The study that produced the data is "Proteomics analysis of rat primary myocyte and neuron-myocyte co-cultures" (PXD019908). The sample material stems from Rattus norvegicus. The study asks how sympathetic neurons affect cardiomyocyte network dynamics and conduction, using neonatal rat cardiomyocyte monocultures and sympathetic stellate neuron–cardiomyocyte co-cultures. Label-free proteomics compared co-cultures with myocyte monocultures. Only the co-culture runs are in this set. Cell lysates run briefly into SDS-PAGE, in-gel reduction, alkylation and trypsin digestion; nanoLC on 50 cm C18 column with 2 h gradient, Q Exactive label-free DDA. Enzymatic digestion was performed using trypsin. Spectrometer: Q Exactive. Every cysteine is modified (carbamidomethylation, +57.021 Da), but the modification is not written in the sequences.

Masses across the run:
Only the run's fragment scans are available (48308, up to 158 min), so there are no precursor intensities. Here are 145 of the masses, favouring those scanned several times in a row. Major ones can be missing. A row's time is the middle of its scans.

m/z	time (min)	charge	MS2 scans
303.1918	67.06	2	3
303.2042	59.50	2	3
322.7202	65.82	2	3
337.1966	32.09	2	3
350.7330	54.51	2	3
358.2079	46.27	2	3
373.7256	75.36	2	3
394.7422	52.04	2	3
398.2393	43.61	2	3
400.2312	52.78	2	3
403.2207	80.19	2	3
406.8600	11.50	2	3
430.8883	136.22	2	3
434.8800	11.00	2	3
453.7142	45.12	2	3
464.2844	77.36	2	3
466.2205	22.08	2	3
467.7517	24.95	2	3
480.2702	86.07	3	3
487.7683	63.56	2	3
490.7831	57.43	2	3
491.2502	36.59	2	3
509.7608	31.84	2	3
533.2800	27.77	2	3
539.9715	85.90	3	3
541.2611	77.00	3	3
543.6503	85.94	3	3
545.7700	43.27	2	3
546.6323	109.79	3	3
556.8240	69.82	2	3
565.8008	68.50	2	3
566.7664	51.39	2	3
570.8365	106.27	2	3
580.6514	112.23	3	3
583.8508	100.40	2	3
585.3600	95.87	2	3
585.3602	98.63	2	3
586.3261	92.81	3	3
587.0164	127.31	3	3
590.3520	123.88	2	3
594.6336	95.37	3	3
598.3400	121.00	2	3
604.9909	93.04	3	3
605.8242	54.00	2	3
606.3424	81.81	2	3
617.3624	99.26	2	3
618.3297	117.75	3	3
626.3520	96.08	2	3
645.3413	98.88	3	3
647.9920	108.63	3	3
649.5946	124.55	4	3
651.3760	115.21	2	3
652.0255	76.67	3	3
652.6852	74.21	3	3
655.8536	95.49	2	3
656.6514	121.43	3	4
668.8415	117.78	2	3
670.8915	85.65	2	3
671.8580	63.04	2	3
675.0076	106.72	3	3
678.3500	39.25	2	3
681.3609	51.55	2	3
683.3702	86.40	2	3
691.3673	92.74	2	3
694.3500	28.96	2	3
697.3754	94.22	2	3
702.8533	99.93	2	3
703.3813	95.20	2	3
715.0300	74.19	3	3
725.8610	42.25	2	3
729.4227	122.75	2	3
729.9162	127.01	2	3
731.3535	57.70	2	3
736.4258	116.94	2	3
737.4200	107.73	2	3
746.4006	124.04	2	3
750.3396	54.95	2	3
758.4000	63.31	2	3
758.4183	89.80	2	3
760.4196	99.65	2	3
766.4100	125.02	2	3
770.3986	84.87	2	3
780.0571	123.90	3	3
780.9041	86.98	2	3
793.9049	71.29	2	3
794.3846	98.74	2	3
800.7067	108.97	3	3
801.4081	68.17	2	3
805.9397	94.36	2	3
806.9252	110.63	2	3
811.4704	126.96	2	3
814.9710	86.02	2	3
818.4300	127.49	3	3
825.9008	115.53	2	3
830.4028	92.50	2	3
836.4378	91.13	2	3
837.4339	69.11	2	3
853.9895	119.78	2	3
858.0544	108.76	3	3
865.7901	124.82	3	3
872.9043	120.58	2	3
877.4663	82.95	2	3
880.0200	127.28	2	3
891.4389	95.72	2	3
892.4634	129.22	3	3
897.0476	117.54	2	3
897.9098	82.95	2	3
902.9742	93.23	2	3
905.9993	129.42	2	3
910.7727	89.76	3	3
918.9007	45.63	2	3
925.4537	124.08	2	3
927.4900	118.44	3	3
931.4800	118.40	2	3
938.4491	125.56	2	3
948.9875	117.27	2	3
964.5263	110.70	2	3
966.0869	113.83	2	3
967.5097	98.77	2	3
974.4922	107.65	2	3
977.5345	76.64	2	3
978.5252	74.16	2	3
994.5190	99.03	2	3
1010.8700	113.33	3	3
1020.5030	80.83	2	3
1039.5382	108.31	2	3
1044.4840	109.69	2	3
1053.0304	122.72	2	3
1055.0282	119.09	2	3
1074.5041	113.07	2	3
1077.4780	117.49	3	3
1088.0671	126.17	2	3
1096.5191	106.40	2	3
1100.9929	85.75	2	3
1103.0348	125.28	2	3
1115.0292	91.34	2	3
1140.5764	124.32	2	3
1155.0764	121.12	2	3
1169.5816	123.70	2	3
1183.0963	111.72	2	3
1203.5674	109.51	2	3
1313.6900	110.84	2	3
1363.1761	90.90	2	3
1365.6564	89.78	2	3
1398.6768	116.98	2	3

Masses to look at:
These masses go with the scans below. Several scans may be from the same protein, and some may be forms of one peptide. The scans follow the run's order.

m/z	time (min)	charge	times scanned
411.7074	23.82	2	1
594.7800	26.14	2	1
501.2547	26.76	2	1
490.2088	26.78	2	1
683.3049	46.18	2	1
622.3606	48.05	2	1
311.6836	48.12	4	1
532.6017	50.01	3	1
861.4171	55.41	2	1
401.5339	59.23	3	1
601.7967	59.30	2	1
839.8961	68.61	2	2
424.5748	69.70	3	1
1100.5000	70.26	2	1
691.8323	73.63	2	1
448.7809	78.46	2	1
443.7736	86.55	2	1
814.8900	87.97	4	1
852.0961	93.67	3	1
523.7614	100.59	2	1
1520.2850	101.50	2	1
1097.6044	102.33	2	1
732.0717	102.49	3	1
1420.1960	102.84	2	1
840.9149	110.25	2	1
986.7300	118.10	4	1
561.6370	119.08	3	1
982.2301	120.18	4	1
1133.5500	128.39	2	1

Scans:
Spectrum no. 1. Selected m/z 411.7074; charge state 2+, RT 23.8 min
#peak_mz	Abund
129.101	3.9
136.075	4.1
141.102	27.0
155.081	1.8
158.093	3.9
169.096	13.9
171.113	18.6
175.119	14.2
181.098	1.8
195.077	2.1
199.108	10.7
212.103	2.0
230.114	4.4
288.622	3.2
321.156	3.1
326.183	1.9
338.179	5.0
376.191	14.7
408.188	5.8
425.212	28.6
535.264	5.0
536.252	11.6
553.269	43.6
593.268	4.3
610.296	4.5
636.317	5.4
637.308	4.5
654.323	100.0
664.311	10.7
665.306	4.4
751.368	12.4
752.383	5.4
Rank 1: APTQSYR
Conf.: 99%
Other possibilities: none in contention
From: Protein FAM162A (Fam162a, Q4QQV3)
Fragment ions:
ion	m/z
immonium Y	136.08
a2	141.10
y1-17	158.09
b2	169.10
int. PT-28	171.11
y1	175.12
int. PT-18	181.10
int. PT	199.11
int. TQ-18	212.10
int. TQ	230.11
y2-17	321.16
y2	338.18
y6(2+)	376.19
y3-17	408.19
y3	425.21
y4-18	535.26
y4-17	536.25
y4	553.27
y5-18	636.32
y5	654.32
y6	751.37

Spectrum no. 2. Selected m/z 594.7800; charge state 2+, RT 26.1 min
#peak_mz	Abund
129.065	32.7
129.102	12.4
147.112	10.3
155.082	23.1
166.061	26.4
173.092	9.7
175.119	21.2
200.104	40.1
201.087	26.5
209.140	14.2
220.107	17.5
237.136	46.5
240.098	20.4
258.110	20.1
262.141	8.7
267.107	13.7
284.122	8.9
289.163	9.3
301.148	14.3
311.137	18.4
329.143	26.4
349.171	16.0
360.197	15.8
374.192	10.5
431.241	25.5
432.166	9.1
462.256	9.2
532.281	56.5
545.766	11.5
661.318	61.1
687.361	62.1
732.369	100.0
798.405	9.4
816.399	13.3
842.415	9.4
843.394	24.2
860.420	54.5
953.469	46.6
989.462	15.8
Rank 1: AGAEQAETAANR
Conf.: 99%
Other possibilities: none in contention
From: Actinin alpha 2 (Actn2, A0A8I6ARF4)
Fragment ions:
ion	m/z
b2	129.07
int. TA-18	155.08
int. TA	173.09
y1	175.12
b3	200.10
int. AE	201.09
int. EQ-18	240.10
int. EQ	258.11
y2	289.16
a4	301.15
b4-18	311.14
b4	329.14
y3	360.20
y4	431.24
y5	532.28
y6	661.32
y7	732.37
y8-18	842.42
y8-17	843.39
y8	860.42
y9	989.46

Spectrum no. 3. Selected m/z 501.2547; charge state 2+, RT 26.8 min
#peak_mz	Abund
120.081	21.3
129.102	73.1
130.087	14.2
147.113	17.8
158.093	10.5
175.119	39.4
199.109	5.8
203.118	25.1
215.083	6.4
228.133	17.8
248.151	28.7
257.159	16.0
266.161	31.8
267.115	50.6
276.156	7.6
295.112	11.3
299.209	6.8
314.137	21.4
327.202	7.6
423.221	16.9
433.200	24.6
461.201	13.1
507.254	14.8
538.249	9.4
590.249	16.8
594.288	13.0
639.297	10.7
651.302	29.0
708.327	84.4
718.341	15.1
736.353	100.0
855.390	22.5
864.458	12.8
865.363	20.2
Rank 1: HKPTDFEK
Conf.: 99%
Other possibilities: none in contention
From: Protein FAM162A (Fam162a, Q4QQV3)
Fragment ions:
ion	m/z
immonium F	120.08
y1-18	129.10
y1-17	130.09
y1	147.11
b2-18	248.15
b2	266.16
y2	276.16
int. PTD	314.14
int. KPT	327.20
y3	423.22
int. PTDF	461.20
y4	538.25
int. PTDFE	590.25
y5	639.30
y6-18	718.34
y6	736.35
b7	855.39
y7	864.46

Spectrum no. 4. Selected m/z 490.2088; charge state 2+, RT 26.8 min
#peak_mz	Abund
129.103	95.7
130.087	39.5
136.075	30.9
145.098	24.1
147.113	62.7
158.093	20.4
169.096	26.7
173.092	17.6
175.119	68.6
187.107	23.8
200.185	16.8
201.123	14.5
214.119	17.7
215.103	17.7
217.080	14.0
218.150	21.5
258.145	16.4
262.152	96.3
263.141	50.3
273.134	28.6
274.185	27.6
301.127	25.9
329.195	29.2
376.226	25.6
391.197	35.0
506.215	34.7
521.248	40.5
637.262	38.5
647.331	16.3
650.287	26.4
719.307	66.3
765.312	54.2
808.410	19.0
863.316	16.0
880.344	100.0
Rank 1: none found

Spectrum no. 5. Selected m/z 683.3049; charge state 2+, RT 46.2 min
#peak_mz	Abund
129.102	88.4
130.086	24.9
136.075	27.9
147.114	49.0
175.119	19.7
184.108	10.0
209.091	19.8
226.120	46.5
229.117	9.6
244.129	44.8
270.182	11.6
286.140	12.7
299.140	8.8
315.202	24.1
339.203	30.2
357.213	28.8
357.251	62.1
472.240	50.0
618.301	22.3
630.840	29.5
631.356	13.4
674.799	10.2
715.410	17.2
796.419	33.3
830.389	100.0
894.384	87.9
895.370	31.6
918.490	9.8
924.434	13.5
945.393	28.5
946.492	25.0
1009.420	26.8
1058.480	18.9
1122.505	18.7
Rank 1: DKLDPDM[+15.9949]SLCR
Conf.: 90%
Other possibilities: none in contention
From: Procollagen-lysine,2-oxoglutarate 5-dioxygenase 2 (Plod2, Q811A3)
Fragment ions:
ion	m/z
y1	175.12
b2-18	226.12
b2	244.13
b3-18	339.20
b3	357.21
b4	472.24
y5-64	618.30
precursor-17(2+)	674.80
y7	894.38

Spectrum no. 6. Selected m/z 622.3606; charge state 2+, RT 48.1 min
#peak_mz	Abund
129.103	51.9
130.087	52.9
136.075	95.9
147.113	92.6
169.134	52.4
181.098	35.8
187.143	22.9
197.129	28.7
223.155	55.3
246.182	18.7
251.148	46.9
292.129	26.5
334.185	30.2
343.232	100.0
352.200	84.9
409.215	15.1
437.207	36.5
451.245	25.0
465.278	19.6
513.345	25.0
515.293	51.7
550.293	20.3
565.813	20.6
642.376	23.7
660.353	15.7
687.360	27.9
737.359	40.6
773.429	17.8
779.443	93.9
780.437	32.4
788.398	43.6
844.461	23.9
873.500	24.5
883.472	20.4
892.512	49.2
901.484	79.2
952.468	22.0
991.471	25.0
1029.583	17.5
Rank 1: LTHLHEGLPVK
Conf.: 99%
Other possibilities: none in contention
From: Procollagen-lysine,2-oxoglutarate 5-dioxygenase 2 (Plod2, Q811A3)
Fragment ions:
ion	m/z
y1-18	129.10
y1-17	130.09
y1	147.11
a2	187.14
b2-18	197.13
int. HL-28	223.16
y2	246.18
int. HL	251.15
b3-18	334.19
y3	343.23
b3	352.20
b8(2+)	451.25
b4	465.28
y5	513.35
y9(2+)	515.29
y10(2+)	565.81
y6	642.38
y7	779.44
b7	788.40
b8-18	883.47
y8	892.51
b8	901.48
y9	1029.58

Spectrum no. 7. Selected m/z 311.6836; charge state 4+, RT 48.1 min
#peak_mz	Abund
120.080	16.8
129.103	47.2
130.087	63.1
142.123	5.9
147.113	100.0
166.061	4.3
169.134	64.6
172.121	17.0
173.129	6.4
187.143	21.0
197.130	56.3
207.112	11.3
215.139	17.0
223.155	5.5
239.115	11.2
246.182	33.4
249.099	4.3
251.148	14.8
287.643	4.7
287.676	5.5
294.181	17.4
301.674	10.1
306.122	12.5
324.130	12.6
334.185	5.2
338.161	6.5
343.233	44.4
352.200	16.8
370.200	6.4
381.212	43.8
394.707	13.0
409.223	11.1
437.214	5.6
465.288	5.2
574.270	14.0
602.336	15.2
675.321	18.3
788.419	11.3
Same neutral mass as scan 6, at another charge and at about the same time. Recurring here: that scan's b3, b4, y1, y2 and y3.
Rank 1: LTHLHEGLPVK
Conf.: 99%
Other possibilities: none in contention
From: Procollagen-lysine,2-oxoglutarate 5-dioxygenase 2 (Plod2, Q811A3)
Fragment ions:
ion	m/z
y1-18	129.10
y1-17	130.09
y1	147.11
y3(2+)	172.12
a2	187.14
b2-18	197.13
b2	215.14
int. TH	239.12
y2	246.18
b5(2+)	301.67
int. HEG-18	306.12
int. HEG	324.13
b3-18	334.19
y3	343.23
b3	352.20
b7(2+)	394.71
int. LHEG	437.21
b4	465.29
b5	602.34
b7	788.42

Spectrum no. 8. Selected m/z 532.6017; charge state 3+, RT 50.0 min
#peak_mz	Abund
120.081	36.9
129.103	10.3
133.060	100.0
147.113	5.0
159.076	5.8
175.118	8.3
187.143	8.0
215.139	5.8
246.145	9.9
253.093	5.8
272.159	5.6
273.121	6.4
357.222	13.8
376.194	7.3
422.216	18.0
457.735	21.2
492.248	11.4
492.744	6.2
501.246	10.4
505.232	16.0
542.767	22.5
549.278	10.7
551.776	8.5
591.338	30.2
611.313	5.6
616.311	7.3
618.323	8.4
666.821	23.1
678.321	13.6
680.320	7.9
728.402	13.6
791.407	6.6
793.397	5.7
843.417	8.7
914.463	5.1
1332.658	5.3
Rank 1: SLRPHHDASTFTIN
Conf.: 99%
Other possibilities: none in contention
From: Procollagen-lysine,2-oxoglutarate 5-dioxygenase 2 (Plod2, Q811A3)
Fragment ions:
ion	m/z
immonium F	120.08
y1	133.06
int. AS	159.08
int. TI-28	187.14
int. TI	215.14
y2	246.15
int. HD	253.09
b3	357.22
b7(2+)	422.22
b8(2+)	457.74
b9-18(2+)	492.25
b9-17(2+)	492.74
b9(2+)	501.25
b10-18(2+)	542.77
b10(2+)	551.78
b5	591.34
b11-18(2+)	616.31
b12-18(2+)	666.82
b6	728.40
b7	843.42
b8	914.46
b12-18	1332.66

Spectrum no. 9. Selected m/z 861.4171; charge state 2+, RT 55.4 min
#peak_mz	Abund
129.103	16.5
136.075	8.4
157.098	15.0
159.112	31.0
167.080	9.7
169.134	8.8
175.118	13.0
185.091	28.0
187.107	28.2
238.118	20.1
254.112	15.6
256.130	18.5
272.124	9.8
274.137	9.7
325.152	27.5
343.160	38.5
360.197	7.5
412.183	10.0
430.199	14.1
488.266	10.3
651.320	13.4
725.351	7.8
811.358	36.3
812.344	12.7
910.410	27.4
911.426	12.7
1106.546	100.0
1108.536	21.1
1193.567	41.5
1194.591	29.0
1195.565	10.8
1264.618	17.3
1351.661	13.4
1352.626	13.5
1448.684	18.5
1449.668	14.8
Rank 1: SVSPSASPVVCYQANR
Conf.: 99%
Other possibilities: none in contention
From: Follistatin-related protein 1 (Fstl1, A0ABK0LE54)
Fragment ions:
ion	m/z
immonium Y	136.08
int. SP-28	157.10
a2	159.11
int. SP-18	167.08
y1	175.12
int. SP	185.09
b2	187.11
int. SPS-18	254.11
b3-18	256.13
int. SPS	272.12
b3	274.14
int. SPSA	343.16
y3	360.20
y4	488.27
y5	651.32
y6	811.36
y7	910.41
y9	1106.55
y10	1193.57
y11	1264.62
y12	1351.66
y13	1448.68

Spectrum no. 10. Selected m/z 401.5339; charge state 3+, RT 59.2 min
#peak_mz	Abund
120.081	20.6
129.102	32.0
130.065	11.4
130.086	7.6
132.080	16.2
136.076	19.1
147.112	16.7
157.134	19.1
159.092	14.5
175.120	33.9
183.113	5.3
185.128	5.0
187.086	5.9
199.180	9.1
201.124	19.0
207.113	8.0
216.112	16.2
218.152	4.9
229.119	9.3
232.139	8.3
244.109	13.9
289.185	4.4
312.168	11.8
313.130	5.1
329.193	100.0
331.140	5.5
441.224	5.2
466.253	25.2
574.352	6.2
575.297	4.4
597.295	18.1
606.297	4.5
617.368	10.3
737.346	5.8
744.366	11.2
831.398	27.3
Rank 1: KGWSFMHPGR
Conf.: 99%
Other possibilities: none in contention
From: Procollagen-lysine,2-oxoglutarate 5-dioxygenase 2 (Plod2, Q811A3)
Fragment ions:
ion	m/z
immonium F	120.08
immonium W	159.09
y1	175.12
int. GW-28	216.11
y2	232.14
int. GW	244.11
y3-17	312.17
int. GWS-18	313.13
y3	329.19
int. GWS	331.14
b4-18	441.22
y4	466.25
y5	597.30
b5	606.30
b6	737.35
y6	744.37
y7	831.40

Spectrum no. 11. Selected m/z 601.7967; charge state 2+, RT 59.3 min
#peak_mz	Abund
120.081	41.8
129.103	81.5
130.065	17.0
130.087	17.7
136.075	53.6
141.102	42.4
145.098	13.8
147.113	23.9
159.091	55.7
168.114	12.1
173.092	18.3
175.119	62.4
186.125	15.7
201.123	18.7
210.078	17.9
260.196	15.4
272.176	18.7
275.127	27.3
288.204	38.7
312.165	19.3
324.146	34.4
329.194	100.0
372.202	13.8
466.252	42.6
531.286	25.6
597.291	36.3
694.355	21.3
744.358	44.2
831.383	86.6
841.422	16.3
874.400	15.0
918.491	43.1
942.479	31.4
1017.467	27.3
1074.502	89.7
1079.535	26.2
Same neutral mass as scan 10, in a different charge state and at about the same time. Recurring here: that scan's y1, y3, y4, y5, y6 and y7.
Rank 1: KGWSFMHPGR
Conf.: 99%
Other possibilities: none in contention
From: Procollagen-lysine,2-oxoglutarate 5-dioxygenase 2 (Plod2, Q811A3)
Fragment ions:
ion	m/z
immonium F	120.08
immonium W	159.09
b2-18	168.11
y1	175.12
b2	186.13
y3-17	312.17
y3	329.19
b3	372.20
y4	466.25
y5	597.29
y6	744.36
y7	831.38
b7	874.40
y8	1017.47
y9	1074.50

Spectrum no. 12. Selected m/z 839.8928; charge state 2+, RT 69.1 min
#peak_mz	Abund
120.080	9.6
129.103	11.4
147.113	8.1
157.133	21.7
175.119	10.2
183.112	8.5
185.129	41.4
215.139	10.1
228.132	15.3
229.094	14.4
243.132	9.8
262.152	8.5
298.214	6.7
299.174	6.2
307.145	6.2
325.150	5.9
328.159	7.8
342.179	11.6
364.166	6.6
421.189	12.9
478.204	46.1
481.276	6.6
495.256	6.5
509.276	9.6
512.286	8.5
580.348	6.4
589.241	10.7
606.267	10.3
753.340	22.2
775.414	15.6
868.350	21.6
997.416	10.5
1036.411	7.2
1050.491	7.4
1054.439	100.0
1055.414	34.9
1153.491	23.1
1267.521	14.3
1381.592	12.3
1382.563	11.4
Rank 1: IALNNVGEDFQGGGCK
Conf.: 99%
Other possibilities: none in contention
From: Procollagen-lysine,2-oxoglutarate 5-dioxygenase 2 (Plod2, Q811A3)
Fragment ions:
ion	m/z
immonium F	120.08
y1-18	129.10
y1	147.11
a2	157.13
b2	185.13
int. NN	229.09
b3	298.21
int. ALN	299.17
y2	307.15
int. LNN	342.18
y3	364.17
y4	421.19
y5	478.20
b5-17	509.28
y6-17	589.24
y6	606.27
y7	753.34
y8	868.35
y9	997.42
y10-18	1036.41
y10	1054.44
y11	1153.49
y12	1267.52
y13	1381.59

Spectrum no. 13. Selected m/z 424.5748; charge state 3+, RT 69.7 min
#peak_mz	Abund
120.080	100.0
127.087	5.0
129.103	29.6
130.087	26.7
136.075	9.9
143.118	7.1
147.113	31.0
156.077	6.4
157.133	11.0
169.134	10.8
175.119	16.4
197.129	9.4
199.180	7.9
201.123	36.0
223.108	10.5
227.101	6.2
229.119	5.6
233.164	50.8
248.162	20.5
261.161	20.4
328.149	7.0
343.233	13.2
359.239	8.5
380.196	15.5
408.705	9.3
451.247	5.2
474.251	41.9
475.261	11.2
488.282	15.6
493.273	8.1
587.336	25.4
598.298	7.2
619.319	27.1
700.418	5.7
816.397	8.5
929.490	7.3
Compared with scan 6, the neutral mass is about 28.00 Da heavier. Recurring here: scan 6's y1 and y3. Shifted by that mass: scan 6's b3 to 380.20, b4 to 493.27, b7 to 816.40, b8 to 929.49.
Rank 1: [+27.9949]-LTHLHEGLPVK
Conf.: 70%
Other possibilities: none in contention
From: Procollagen-lysine,2-oxoglutarate 5-dioxygenase 2 (Plod2, Q811A3), if the peptide is right
Fragment ions:
ion	m/z
y1-18	129.10
y1-17	130.09
y1	147.11
y3	343.23
b3	380.20
b7(2+)	408.71
b4-18	475.26
b4	493.27
b7	816.40
b8	929.49

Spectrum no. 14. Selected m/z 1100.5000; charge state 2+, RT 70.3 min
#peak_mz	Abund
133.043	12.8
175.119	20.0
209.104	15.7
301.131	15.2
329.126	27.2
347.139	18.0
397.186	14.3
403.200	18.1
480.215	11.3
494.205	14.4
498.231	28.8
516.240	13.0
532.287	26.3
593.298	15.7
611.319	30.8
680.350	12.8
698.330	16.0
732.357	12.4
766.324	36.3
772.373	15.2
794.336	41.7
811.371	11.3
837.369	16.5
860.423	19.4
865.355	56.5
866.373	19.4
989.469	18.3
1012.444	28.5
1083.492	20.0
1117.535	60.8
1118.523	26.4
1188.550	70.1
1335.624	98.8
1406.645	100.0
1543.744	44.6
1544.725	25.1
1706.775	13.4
Against scan 2, this peptide measures about 1011.44 Da heavier. The peaks in common include that scan's y1, y5, y7, y8 and y9.
Rank 1: VSCFYHAFAGAEQAETAANR
Conf.: 99%
Other possibilities: none in contention
From: Actinin alpha 2 (Actn2, A0A8I6ARF4)
Fragment ions:
ion	m/z
immonium C(cam)	133.04
y1	175.12
int. HA	209.10
int. YH	301.13
b3-18	329.13
b3	347.14
b4	494.21
y5	532.29
y7	732.36
y15(2+)	772.37
b6	794.34
a7	837.37
y8	860.42
b7	865.36
y9	989.47
b8	1012.44
b9	1083.49
y11	1117.54
y12	1188.55
y13	1335.62
y14	1406.65
y15	1543.74
y16	1706.78

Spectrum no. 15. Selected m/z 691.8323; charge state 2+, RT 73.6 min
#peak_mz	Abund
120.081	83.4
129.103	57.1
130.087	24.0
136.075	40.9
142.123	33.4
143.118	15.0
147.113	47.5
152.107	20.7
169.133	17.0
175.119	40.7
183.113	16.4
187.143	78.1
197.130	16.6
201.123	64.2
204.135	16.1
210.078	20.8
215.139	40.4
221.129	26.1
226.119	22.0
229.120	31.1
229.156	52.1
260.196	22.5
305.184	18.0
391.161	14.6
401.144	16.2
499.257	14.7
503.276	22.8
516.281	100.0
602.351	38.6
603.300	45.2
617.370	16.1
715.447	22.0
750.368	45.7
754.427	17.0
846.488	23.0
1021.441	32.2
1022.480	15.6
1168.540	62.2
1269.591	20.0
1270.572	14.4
Rank 1: LTFD[-18.0106]SSFSPNTGK
Conf.: 75%
Other possibilities: LTFDS[-18.0106]SFSPNTGK [5%]; LTFDSS[-18.0106]FSPNTGK [5%]
Same sequence; the site is what is uncertain.
From: Non-selective voltage-gated ion channel VDAC1 (Vdac1, Q9Z2L0)
Fragment ions, assuming the first:
ion	m/z
immonium F	120.08
y1-18	129.10
y1-17	130.09
y1	147.11
a2	187.14
b2-18	197.13
y2	204.14
b2	215.14
y3	305.18
y5-17	499.26
y5	516.28
y6	603.30
y7	750.37
y10	1021.44
y11	1168.54
y12	1269.59

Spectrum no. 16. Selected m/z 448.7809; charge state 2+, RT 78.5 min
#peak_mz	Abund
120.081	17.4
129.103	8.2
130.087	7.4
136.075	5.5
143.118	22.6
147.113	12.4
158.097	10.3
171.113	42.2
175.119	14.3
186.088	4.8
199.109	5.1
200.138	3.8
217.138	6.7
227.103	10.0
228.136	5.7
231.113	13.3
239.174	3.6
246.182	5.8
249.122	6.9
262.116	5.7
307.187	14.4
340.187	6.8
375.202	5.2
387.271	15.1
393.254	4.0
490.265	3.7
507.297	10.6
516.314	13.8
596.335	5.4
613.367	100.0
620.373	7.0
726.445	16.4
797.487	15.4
Rank 1: VALPELVR
Conf.: 99%
Other possibilities: none in contention
From: Ubiquitin carboxyl-terminal hydrolase (Usp5, A6ILL7)
Fragment ions:
ion	m/z
a2	143.12
b2	171.11
y1	175.12
int. PE-28	199.11
int. PE	227.10
y5(2+)	307.19
int. LPE	340.19
y3	387.27
y4	516.31
y5-17	596.34
y5	613.37
y6	726.45
y7	797.49

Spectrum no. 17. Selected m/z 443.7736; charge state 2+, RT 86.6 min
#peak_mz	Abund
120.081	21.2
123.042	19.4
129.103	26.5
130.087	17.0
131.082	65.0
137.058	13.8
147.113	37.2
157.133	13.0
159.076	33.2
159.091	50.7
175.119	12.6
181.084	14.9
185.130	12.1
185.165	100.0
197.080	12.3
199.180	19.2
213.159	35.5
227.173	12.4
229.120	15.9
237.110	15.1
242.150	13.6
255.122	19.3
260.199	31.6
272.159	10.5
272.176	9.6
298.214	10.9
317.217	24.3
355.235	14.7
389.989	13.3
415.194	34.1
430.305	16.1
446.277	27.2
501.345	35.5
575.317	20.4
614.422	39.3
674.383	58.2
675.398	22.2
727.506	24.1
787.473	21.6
Rank 1: VLVEWLK
Conf.: 99%
Other possibilities: none in contention
From: Protein farnesyltransferase/geranylgeranyltransferase type-1 subunit alpha (Fnta, Q04631)
Fragment ions:
ion	m/z
y1-18	129.10
y1-17	130.09
y1	147.11
immonium W	159.09
a2	185.17
b2	213.16
int. VE	229.12
y2	260.20
y3	446.28
y4	575.32
y5	674.38
y6	787.47
Another precursor seems to contribute: SALLALGLK (2+), giving b2 159.08, b3 272.16, y3 317.22, y4 430.31, y6 614.42, y7 727.51

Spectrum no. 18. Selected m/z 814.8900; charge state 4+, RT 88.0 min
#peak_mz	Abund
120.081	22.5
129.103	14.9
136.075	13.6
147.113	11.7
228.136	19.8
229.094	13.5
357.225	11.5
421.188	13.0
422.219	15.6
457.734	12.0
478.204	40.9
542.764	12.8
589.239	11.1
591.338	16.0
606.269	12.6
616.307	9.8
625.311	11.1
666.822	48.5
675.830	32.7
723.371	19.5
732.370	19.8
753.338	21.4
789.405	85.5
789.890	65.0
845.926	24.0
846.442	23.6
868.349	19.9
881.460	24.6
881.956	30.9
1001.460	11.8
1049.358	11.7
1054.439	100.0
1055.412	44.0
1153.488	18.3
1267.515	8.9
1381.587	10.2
Compared with scan 12, this peptide measures about 1577.76 Da heavier. Shared peaks include that scan's y5, y6, y7, y8, y10, y11, y12 and y13.
Rank 1: SLRPHHDASTFTIN[+0.9840]IALNNVGEDFQGGGCK
Conf.: 65%
Other possibilities: SLRPHHDASTFTINIALNNVGEDFQGGGCK via the M+1 peak [15%]; SLRPHHDASTFTINIALN[+0.9840]NVGEDFQGGGCK [10%]; SLRPHHDASTFTINIALNN[+0.9840]VGEDFQGGGCK [5%]
From: Procollagen-lysine,2-oxoglutarate 5-dioxygenase 2 (Plod2, Q811A3)
Fragment ions, assuming the first:
ion	m/z
immonium F	120.08
y1-18	129.10
y1	147.11
int. LN	228.14
int. NN	229.09
b3	357.23
y4	421.19
b7(2+)	422.22
b8(2+)	457.73
y5	478.20
b10-18(2+)	542.76
y6-17	589.24
b5	591.34
y6	606.27
b11-18(2+)	616.31
b11(2+)	625.31
b12-18(2+)	666.82
b12(2+)	675.83
b13-18(2+)	723.37
b13(2+)	732.37
y7	753.34
b14(2+)	789.89
b15(2+)	846.44
y8	868.35
b16(2+)	881.96
y10	1054.44
y11	1153.49
y12	1267.52
y13	1381.59

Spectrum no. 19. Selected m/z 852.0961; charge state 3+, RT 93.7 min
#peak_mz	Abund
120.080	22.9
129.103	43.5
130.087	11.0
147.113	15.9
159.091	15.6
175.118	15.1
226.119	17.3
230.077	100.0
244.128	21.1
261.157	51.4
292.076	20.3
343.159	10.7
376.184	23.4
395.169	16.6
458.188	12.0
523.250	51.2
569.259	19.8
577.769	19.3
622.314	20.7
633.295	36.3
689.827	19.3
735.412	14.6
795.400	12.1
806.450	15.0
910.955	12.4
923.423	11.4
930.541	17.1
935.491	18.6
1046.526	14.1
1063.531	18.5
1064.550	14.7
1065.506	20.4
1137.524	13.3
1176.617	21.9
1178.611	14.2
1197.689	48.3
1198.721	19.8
Rank 1: N[+0.9840]NIDKLEGDHQLIQEALVFDNK
Conf.: 55%
Other possibilities: NN[+0.9840]IDKLEGDHQLIQEALVFDNK [45%]
Same sequence; the site is what is uncertain.
From: Actinin alpha 2 (Actn2, A0A8I6ARF4)
Fragment ions, assuming the first:
ion	m/z
immonium F	120.08
y1-18	129.10
y1-17	130.09
y1	147.11
b2	230.08
y2-17	244.13
y2	261.16
b3	343.16
y3	376.18
b4	458.19
y4	523.25
b10(2+)	569.26
y5	622.31
b11(2+)	633.30
b12(2+)	689.83
y6	735.41
y7	806.45
y8	935.49
y9-17	1046.53
y9	1063.53
b10	1137.52
y10	1176.62

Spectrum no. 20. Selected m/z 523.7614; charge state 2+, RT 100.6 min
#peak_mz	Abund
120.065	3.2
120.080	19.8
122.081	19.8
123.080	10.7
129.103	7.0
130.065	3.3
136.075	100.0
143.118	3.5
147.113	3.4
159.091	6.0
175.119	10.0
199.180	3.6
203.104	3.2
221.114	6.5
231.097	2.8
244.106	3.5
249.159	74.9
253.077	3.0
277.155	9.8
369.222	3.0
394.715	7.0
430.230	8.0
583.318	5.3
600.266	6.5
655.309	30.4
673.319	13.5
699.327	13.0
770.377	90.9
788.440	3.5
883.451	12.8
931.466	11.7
Rank 1: YIAVSFIDP, carrying a sodium ion in place of a proton (+21.982 Da) at an undetermined site
Conf.: 90%
Other possibilities: none in contention
From: Procollagen-lysine,2-oxoglutarate 5-dioxygenase 2 (Plod2, Q811A3)
Fragment ions:
ion	m/z
immonium F	120.08
immonium Y	136.08
a2	249.16
y2	253.08
b2	277.16
y5	600.27
y6	699.33
y7	770.38
y8	883.45
b8	931.47

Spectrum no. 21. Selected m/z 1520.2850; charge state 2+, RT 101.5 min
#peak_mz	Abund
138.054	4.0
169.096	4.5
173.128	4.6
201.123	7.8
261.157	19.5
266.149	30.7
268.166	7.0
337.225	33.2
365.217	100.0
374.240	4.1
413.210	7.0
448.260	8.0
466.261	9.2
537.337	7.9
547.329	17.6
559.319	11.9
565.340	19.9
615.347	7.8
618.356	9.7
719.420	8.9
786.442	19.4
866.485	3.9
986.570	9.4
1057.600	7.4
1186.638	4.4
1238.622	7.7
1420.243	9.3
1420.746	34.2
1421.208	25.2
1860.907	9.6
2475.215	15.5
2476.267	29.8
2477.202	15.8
Rank 1: TVPPAVPGVTFLSGGQSEEEASINLNAINK
Conf.: 90%
Other possibilities: none in contention
From: Fructose-bisphosphate aldolase A (Aldoa, P05065)
Fragment ions:
ion	m/z
a2	173.13
b2	201.12
y2	261.16
int. PPA	266.15
int. PAV	268.17
int. VPPA	365.22
y3	374.24
b5-18	448.26
b5	466.26
a6	537.34
b6-18	547.33
y5	559.32
b6	565.34
int. PGVTFL	615.35
b8	719.42
y7	786.44
y9	986.57
y10	1057.60
y11	1186.64
y28(2+)	1420.24
y18	1860.91
y24	2475.22

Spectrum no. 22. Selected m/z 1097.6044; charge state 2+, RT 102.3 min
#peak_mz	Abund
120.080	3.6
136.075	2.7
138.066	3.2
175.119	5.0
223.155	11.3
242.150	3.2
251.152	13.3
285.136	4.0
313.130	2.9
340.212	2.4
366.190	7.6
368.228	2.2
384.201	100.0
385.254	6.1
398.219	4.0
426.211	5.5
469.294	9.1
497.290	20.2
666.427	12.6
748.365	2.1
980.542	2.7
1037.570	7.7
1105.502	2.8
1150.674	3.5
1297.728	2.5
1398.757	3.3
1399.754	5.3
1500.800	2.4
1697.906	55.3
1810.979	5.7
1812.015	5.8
Rank 1: VFHLPTTTFIGGQEPALPLR
Conf.: 99%
Other possibilities: none in contention
From: 2-oxoglutarate dehydrogenase complex component E1 (Ogdh, Q5XI78)
Fragment ions:
ion	m/z
immonium F	120.08
y1	175.12
int. HL-28	223.16
int. HL	251.15
int. FH	285.14
b3-18	366.19
y3-17	368.23
b3	384.20
y3	385.25
int. FHL	398.22
b4	497.29
y6	666.43
y9	980.54
y10	1037.57
y11	1150.67
y12	1297.73
y13	1398.76
b13	1399.75
y16	1697.91
y17	1810.98

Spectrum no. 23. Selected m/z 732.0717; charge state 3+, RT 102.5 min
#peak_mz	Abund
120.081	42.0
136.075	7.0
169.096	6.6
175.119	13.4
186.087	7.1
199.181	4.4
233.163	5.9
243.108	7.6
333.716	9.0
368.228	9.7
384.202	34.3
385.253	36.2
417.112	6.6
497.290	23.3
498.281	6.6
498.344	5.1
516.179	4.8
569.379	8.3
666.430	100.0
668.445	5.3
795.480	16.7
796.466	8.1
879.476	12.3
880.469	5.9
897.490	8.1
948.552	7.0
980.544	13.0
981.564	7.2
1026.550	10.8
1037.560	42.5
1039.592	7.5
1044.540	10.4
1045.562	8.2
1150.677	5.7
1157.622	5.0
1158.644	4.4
Same neutral mass as scan 22, at another charge and at about the same time. Shared peaks include that scan's b3, b4, y1, y3, y6, y9, y10 and y11.
Rank 1: VFHLPTTTFIGGQEPALPLR
Conf.: 99%
Other possibilities: none in contention
From: 2-oxoglutarate dehydrogenase complex component E1 (Ogdh, Q5XI78)
Fragment ions:
ion	m/z
immonium F	120.08
int. PA	169.10
y1	175.12
int. GQ	186.09
int. GGQ	243.11
y6(2+)	333.72
y3-17	368.23
b3	384.20
y3	385.25
b4	497.29
y4	498.34
y5	569.38
y6	666.43
y7	795.48
b8-18	879.48
b8	897.49
y9	980.54
b9-18	1026.55
y10	1037.56
b9	1044.54
y11	1150.68
b10	1157.62

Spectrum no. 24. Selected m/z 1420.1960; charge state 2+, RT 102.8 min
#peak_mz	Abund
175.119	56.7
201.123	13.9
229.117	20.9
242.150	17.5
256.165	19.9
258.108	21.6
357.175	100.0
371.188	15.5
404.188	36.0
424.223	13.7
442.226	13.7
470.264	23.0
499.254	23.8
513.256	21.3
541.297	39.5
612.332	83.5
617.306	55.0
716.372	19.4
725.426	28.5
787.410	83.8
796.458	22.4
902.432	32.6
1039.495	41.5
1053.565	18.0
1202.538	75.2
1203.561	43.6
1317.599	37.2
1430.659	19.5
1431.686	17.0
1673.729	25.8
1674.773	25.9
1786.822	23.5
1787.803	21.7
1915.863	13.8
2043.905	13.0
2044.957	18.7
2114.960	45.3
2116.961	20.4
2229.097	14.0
Rank 1: VEQIAAIAQELNELDYHDAVNVNDR
Conf.: 99%
Other possibilities: none in contention
From: Actinin alpha 2 (Actn2, A0A8I6ARF4)
Fragment ions:
ion	m/z
y1	175.12
a2	201.12
b2	229.12
int. QI	242.15
int. IAA	256.17
int. EQ	258.11
b3	357.18
y3	404.19
int. EQIA	442.23
b4	470.26
b5	541.30
b6	612.33
y5	617.31
y6	716.37
b7	725.43
y7	787.41
b8	796.46
y8	902.43
y9	1039.50
b10	1053.57
y10	1202.54
y11	1317.60
y12	1430.66
y14	1673.73
y15	1786.82
y16	1915.86
y17	2043.91
y18	2114.96

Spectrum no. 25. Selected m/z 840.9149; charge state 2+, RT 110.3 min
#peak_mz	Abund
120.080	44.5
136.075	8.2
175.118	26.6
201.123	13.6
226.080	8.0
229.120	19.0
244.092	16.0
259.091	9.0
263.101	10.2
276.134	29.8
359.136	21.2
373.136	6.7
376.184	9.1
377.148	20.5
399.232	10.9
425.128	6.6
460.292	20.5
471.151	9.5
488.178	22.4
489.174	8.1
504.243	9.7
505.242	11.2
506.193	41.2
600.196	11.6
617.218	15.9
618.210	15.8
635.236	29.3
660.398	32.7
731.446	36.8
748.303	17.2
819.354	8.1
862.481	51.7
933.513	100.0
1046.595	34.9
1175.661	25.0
Rank 1: [+27.9949]-FSNEEIAMATVTALR
Conf.: 85%
Other possibilities: none in contention
From: Fructose-bisphosphate aldolase A (Aldoa, P05065)
Fragment ions:
ion	m/z
immonium F	120.08
y1	175.12
int. TV	201.12
int. NE-18	226.08
int. NE	244.09
int. EE	259.09
b2	263.10
b3-18	359.14
int. NEE	373.14
b3	377.15
y4	460.29
b4-18	488.18
b4	506.19
b5-18	617.22
b5-17	618.21
b5	635.24
y6	660.40
y7	731.45
b6	748.30
b7	819.35
y8	862.48
y9	933.51
y10	1046.60
y11	1175.66

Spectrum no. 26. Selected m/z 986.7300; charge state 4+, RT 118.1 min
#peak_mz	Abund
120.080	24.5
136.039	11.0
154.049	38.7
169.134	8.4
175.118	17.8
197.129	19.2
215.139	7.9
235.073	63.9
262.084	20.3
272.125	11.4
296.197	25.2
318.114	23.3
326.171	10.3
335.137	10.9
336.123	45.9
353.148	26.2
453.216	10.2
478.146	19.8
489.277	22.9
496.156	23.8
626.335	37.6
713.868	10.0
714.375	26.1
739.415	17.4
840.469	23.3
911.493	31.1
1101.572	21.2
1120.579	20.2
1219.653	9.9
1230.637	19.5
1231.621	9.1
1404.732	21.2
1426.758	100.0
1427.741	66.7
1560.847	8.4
Rank 1: SM[+15.9949]TCPSTGLEEDILTHIGNVASSVPVENFTIHGGLSR via the M+2 peak
Conf.: 80%
Other possibilities: SM[+15.9949]TCPSTGLEEDILTHIGN[+0.9840]VASSVPVENFTIHGGLSR via the M+1 peak [10%]
The extra dalton could be deamidation or an isotope peak.
From: 2-oxoglutarate dehydrogenase complex component E1 (Ogdh, Q5XI78)
Fragment ions, assuming the first:
ion	m/z
immonium F	120.08
int. VP-28	169.13
y1	175.12
int. VP	197.13
int. LT	215.14
b2	235.07
int. TC	262.08
b3-64	272.13
int. VPV	296.20
b3-18	318.11
int. PVE	326.17
b3	336.12
b4-18	478.15
y5	489.28
b4	496.16
y6	626.34
y13(2+)	713.87
y13(2+) M+1	714.38
y7	739.42
y8	840.47
y10	1101.57
y11	1230.64
y13	1426.76

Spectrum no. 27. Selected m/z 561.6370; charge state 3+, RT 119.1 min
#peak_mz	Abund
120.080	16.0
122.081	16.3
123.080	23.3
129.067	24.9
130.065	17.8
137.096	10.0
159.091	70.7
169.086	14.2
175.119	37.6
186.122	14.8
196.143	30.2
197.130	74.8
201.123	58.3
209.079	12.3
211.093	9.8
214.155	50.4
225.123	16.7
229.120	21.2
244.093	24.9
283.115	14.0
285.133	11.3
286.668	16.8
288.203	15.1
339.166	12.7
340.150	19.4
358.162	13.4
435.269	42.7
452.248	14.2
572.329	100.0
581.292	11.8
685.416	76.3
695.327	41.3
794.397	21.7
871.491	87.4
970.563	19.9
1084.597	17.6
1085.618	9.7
Rank 1: QIDLENVWLHFIR
Conf.: 99%
Other possibilities: none in contention
From: Procollagen-lysine,2-oxoglutarate 5-dioxygenase 2 (Plod2, Q811A3)
Fragment ions:
ion	m/z
immonium F	120.08
immonium W	159.09
y1	175.12
int. ID-28	201.12
a2	214.16
b2-17	225.12
int. ID	229.12
int. EN	244.09
int. HF	285.13
y4(2+)	286.67
y2	288.20
b3-18	339.17
b3-17	340.15
int. DLE	358.16
y3	435.27
b4-18	452.25
y4	572.33
b5-18	581.29
y5	685.42
b6-18	695.33
b7-18	794.40
y6	871.49
y7	970.56
y8	1084.60

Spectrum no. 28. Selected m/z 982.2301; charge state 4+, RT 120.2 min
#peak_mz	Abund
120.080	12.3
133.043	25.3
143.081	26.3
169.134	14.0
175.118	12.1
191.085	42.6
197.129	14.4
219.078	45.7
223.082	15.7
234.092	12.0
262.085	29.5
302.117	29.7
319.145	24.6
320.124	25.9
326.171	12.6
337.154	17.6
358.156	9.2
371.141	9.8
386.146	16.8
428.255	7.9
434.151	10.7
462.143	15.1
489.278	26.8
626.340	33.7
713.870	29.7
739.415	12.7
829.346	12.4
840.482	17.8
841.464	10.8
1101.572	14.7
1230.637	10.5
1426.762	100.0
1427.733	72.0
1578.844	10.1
Rank 1: SMTCPSTGLEEDILTHIGNVASSVPVENFTIHGGLSR
Conf.: 90%
Other possibilities: none in contention
From: 2-oxoglutarate dehydrogenase complex component E1 (Ogdh, Q5XI78)
Fragment ions:
ion	m/z
immonium F	120.08
immonium C(cam)	133.04
int. VP-28	169.13
y1	175.12
a2	191.09
int. VP	197.13
b2	219.08
int. TC-28	234.09
int. TC	262.09
b3-18	302.12
b3	320.12
int. PVE	326.17
b4-18	462.14
y5	489.28
y6	626.34
y13(2+)	713.87
y7	739.42
y8	840.48
y10	1101.57
y11	1230.64
y13	1426.76

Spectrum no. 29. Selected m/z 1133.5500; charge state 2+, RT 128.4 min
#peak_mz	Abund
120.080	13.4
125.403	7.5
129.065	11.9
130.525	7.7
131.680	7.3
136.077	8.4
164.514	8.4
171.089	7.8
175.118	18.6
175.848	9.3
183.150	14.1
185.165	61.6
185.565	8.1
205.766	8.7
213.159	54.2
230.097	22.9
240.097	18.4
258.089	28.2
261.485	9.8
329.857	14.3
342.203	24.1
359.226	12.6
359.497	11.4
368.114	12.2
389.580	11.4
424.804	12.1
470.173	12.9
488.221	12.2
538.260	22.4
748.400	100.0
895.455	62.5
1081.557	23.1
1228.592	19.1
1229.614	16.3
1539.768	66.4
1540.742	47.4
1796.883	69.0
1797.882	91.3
Rank 1: IVEQPCPDVFWFPIFSER
Conf.: 99%
Other possibilities: none in contention
From: Procollagen-lysine,2-oxoglutarate 5-dioxygenase 2 (Plod2, Q811A3)
Fragment ions:
ion	m/z
immonium F	120.08
y1	175.12
a2	185.17
b2	213.16
int. PC-28	230.10
int. PC	258.09
b3	342.20
int. PCPD	470.17
y4	538.26
y6	748.40
y7	895.46
y8	1081.56
y9	1228.59
y12	1539.77

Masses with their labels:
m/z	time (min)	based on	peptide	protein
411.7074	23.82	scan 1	APTQSYR	Fam162a
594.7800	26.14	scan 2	AGAEQAETAANR	Actn2
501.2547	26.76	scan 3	HKPTDFEK	Fam162a
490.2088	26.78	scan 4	unlabelled	-
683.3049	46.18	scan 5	DKLDPDM[+15.9949]SLCR	Plod2
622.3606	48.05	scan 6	LTHLHEGLPVK	Plod2
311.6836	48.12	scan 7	LTHLHEGLPVK	Plod2
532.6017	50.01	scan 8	SLRPHHDASTFTIN	Plod2
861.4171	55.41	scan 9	SVSPSASPVVCYQANR	Fstl1
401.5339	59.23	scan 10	KGWSFMHPGR	Plod2
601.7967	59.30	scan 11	KGWSFMHPGR	Plod2
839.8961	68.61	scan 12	IALNNVGEDFQGGGCK	Plod2
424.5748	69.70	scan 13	[+27.9949]-LTHLHEGLPVK (uncertain)	Plod2, if the peptide is right
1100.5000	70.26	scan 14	VSCFYHAFAGAEQAETAANR	Actn2
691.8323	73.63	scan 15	LTFD[-18.0106]SSFSPNTGK (site uncertain)	Vdac1
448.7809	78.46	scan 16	VALPELVR	Usp5
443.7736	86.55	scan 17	VLVEWLK	Fnta
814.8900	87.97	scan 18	SLRPHHDASTFTIN[+0.9840]IALNNVGEDFQGGGCK (modification uncertain)	Plod2
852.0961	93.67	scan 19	N[+0.9840]NIDKLEGDHQLIQEALVFDNK (site uncertain)	Actn2
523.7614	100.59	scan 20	YIAVSFIDP plus a sodium ion in place of a proton (+21.982 Da), site not determined	Plod2
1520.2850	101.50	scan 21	TVPPAVPGVTFLSGGQSEEEASINLNAINK	Aldoa
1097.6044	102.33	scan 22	VFHLPTTTFIGGQEPALPLR	Ogdh
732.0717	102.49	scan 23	VFHLPTTTFIGGQEPALPLR	Ogdh
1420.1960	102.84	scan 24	VEQIAAIAQELNELDYHDAVNVNDR	Actn2
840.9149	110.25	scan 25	[+27.9949]-FSNEEIAMATVTALR	Aldoa
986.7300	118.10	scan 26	SM[+15.9949]TCPSTGLEEDILTHIGNVASSVPVENFTIHGGLSR via the M+2 peak (uncertain)	Ogdh
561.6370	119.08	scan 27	QIDLENVWLHFIR	Plod2
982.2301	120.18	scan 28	SMTCPSTGLEEDILTHIGNVASSVPVENFTIHGGLSR	Ogdh
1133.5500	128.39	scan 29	IVEQPCPDVFWFPIFSER	Plod2

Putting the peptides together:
- Scans 1 and 3: 2 peptides of Protein FAM162A (Fam162a, Q4QQV3). These scans cover residues 50-56 and 62-69 of its 155 residues.
- Scans 2, 14, 19 and 24: 4 peptides of Actinin alpha 2 (Actn2, A0A8I6ARF4). These scans cover residues 323-342, 532-556 and 764-785 of its 968 residues.
- Scans 5, 6, 7, 8, 10, 11, 12, 18, 20, 27 and 29: 9 peptides of Procollagen-lysine,2-oxoglutarate 5-dioxygenase 2 (Plod2, Q811A3). These scans cover residues 485-495, 557-574, 615-627, 662-691, 704-724 and 729-737 of its 737 residues. Scan 13 may belong here too.
- Scans 21 and 25: 2 peptides of Fructose-bisphosphate aldolase A (Aldoa, P05065). These scans cover residues 244-258 and 260-289 of its 364 residues.
- Scans 22, 23, 26 and 28: 2 peptides of 2-oxoglutarate dehydrogenase complex component E1 (Ogdh, Q5XI78). These scans cover residues 185-204 and 601-637 of its 1023 residues.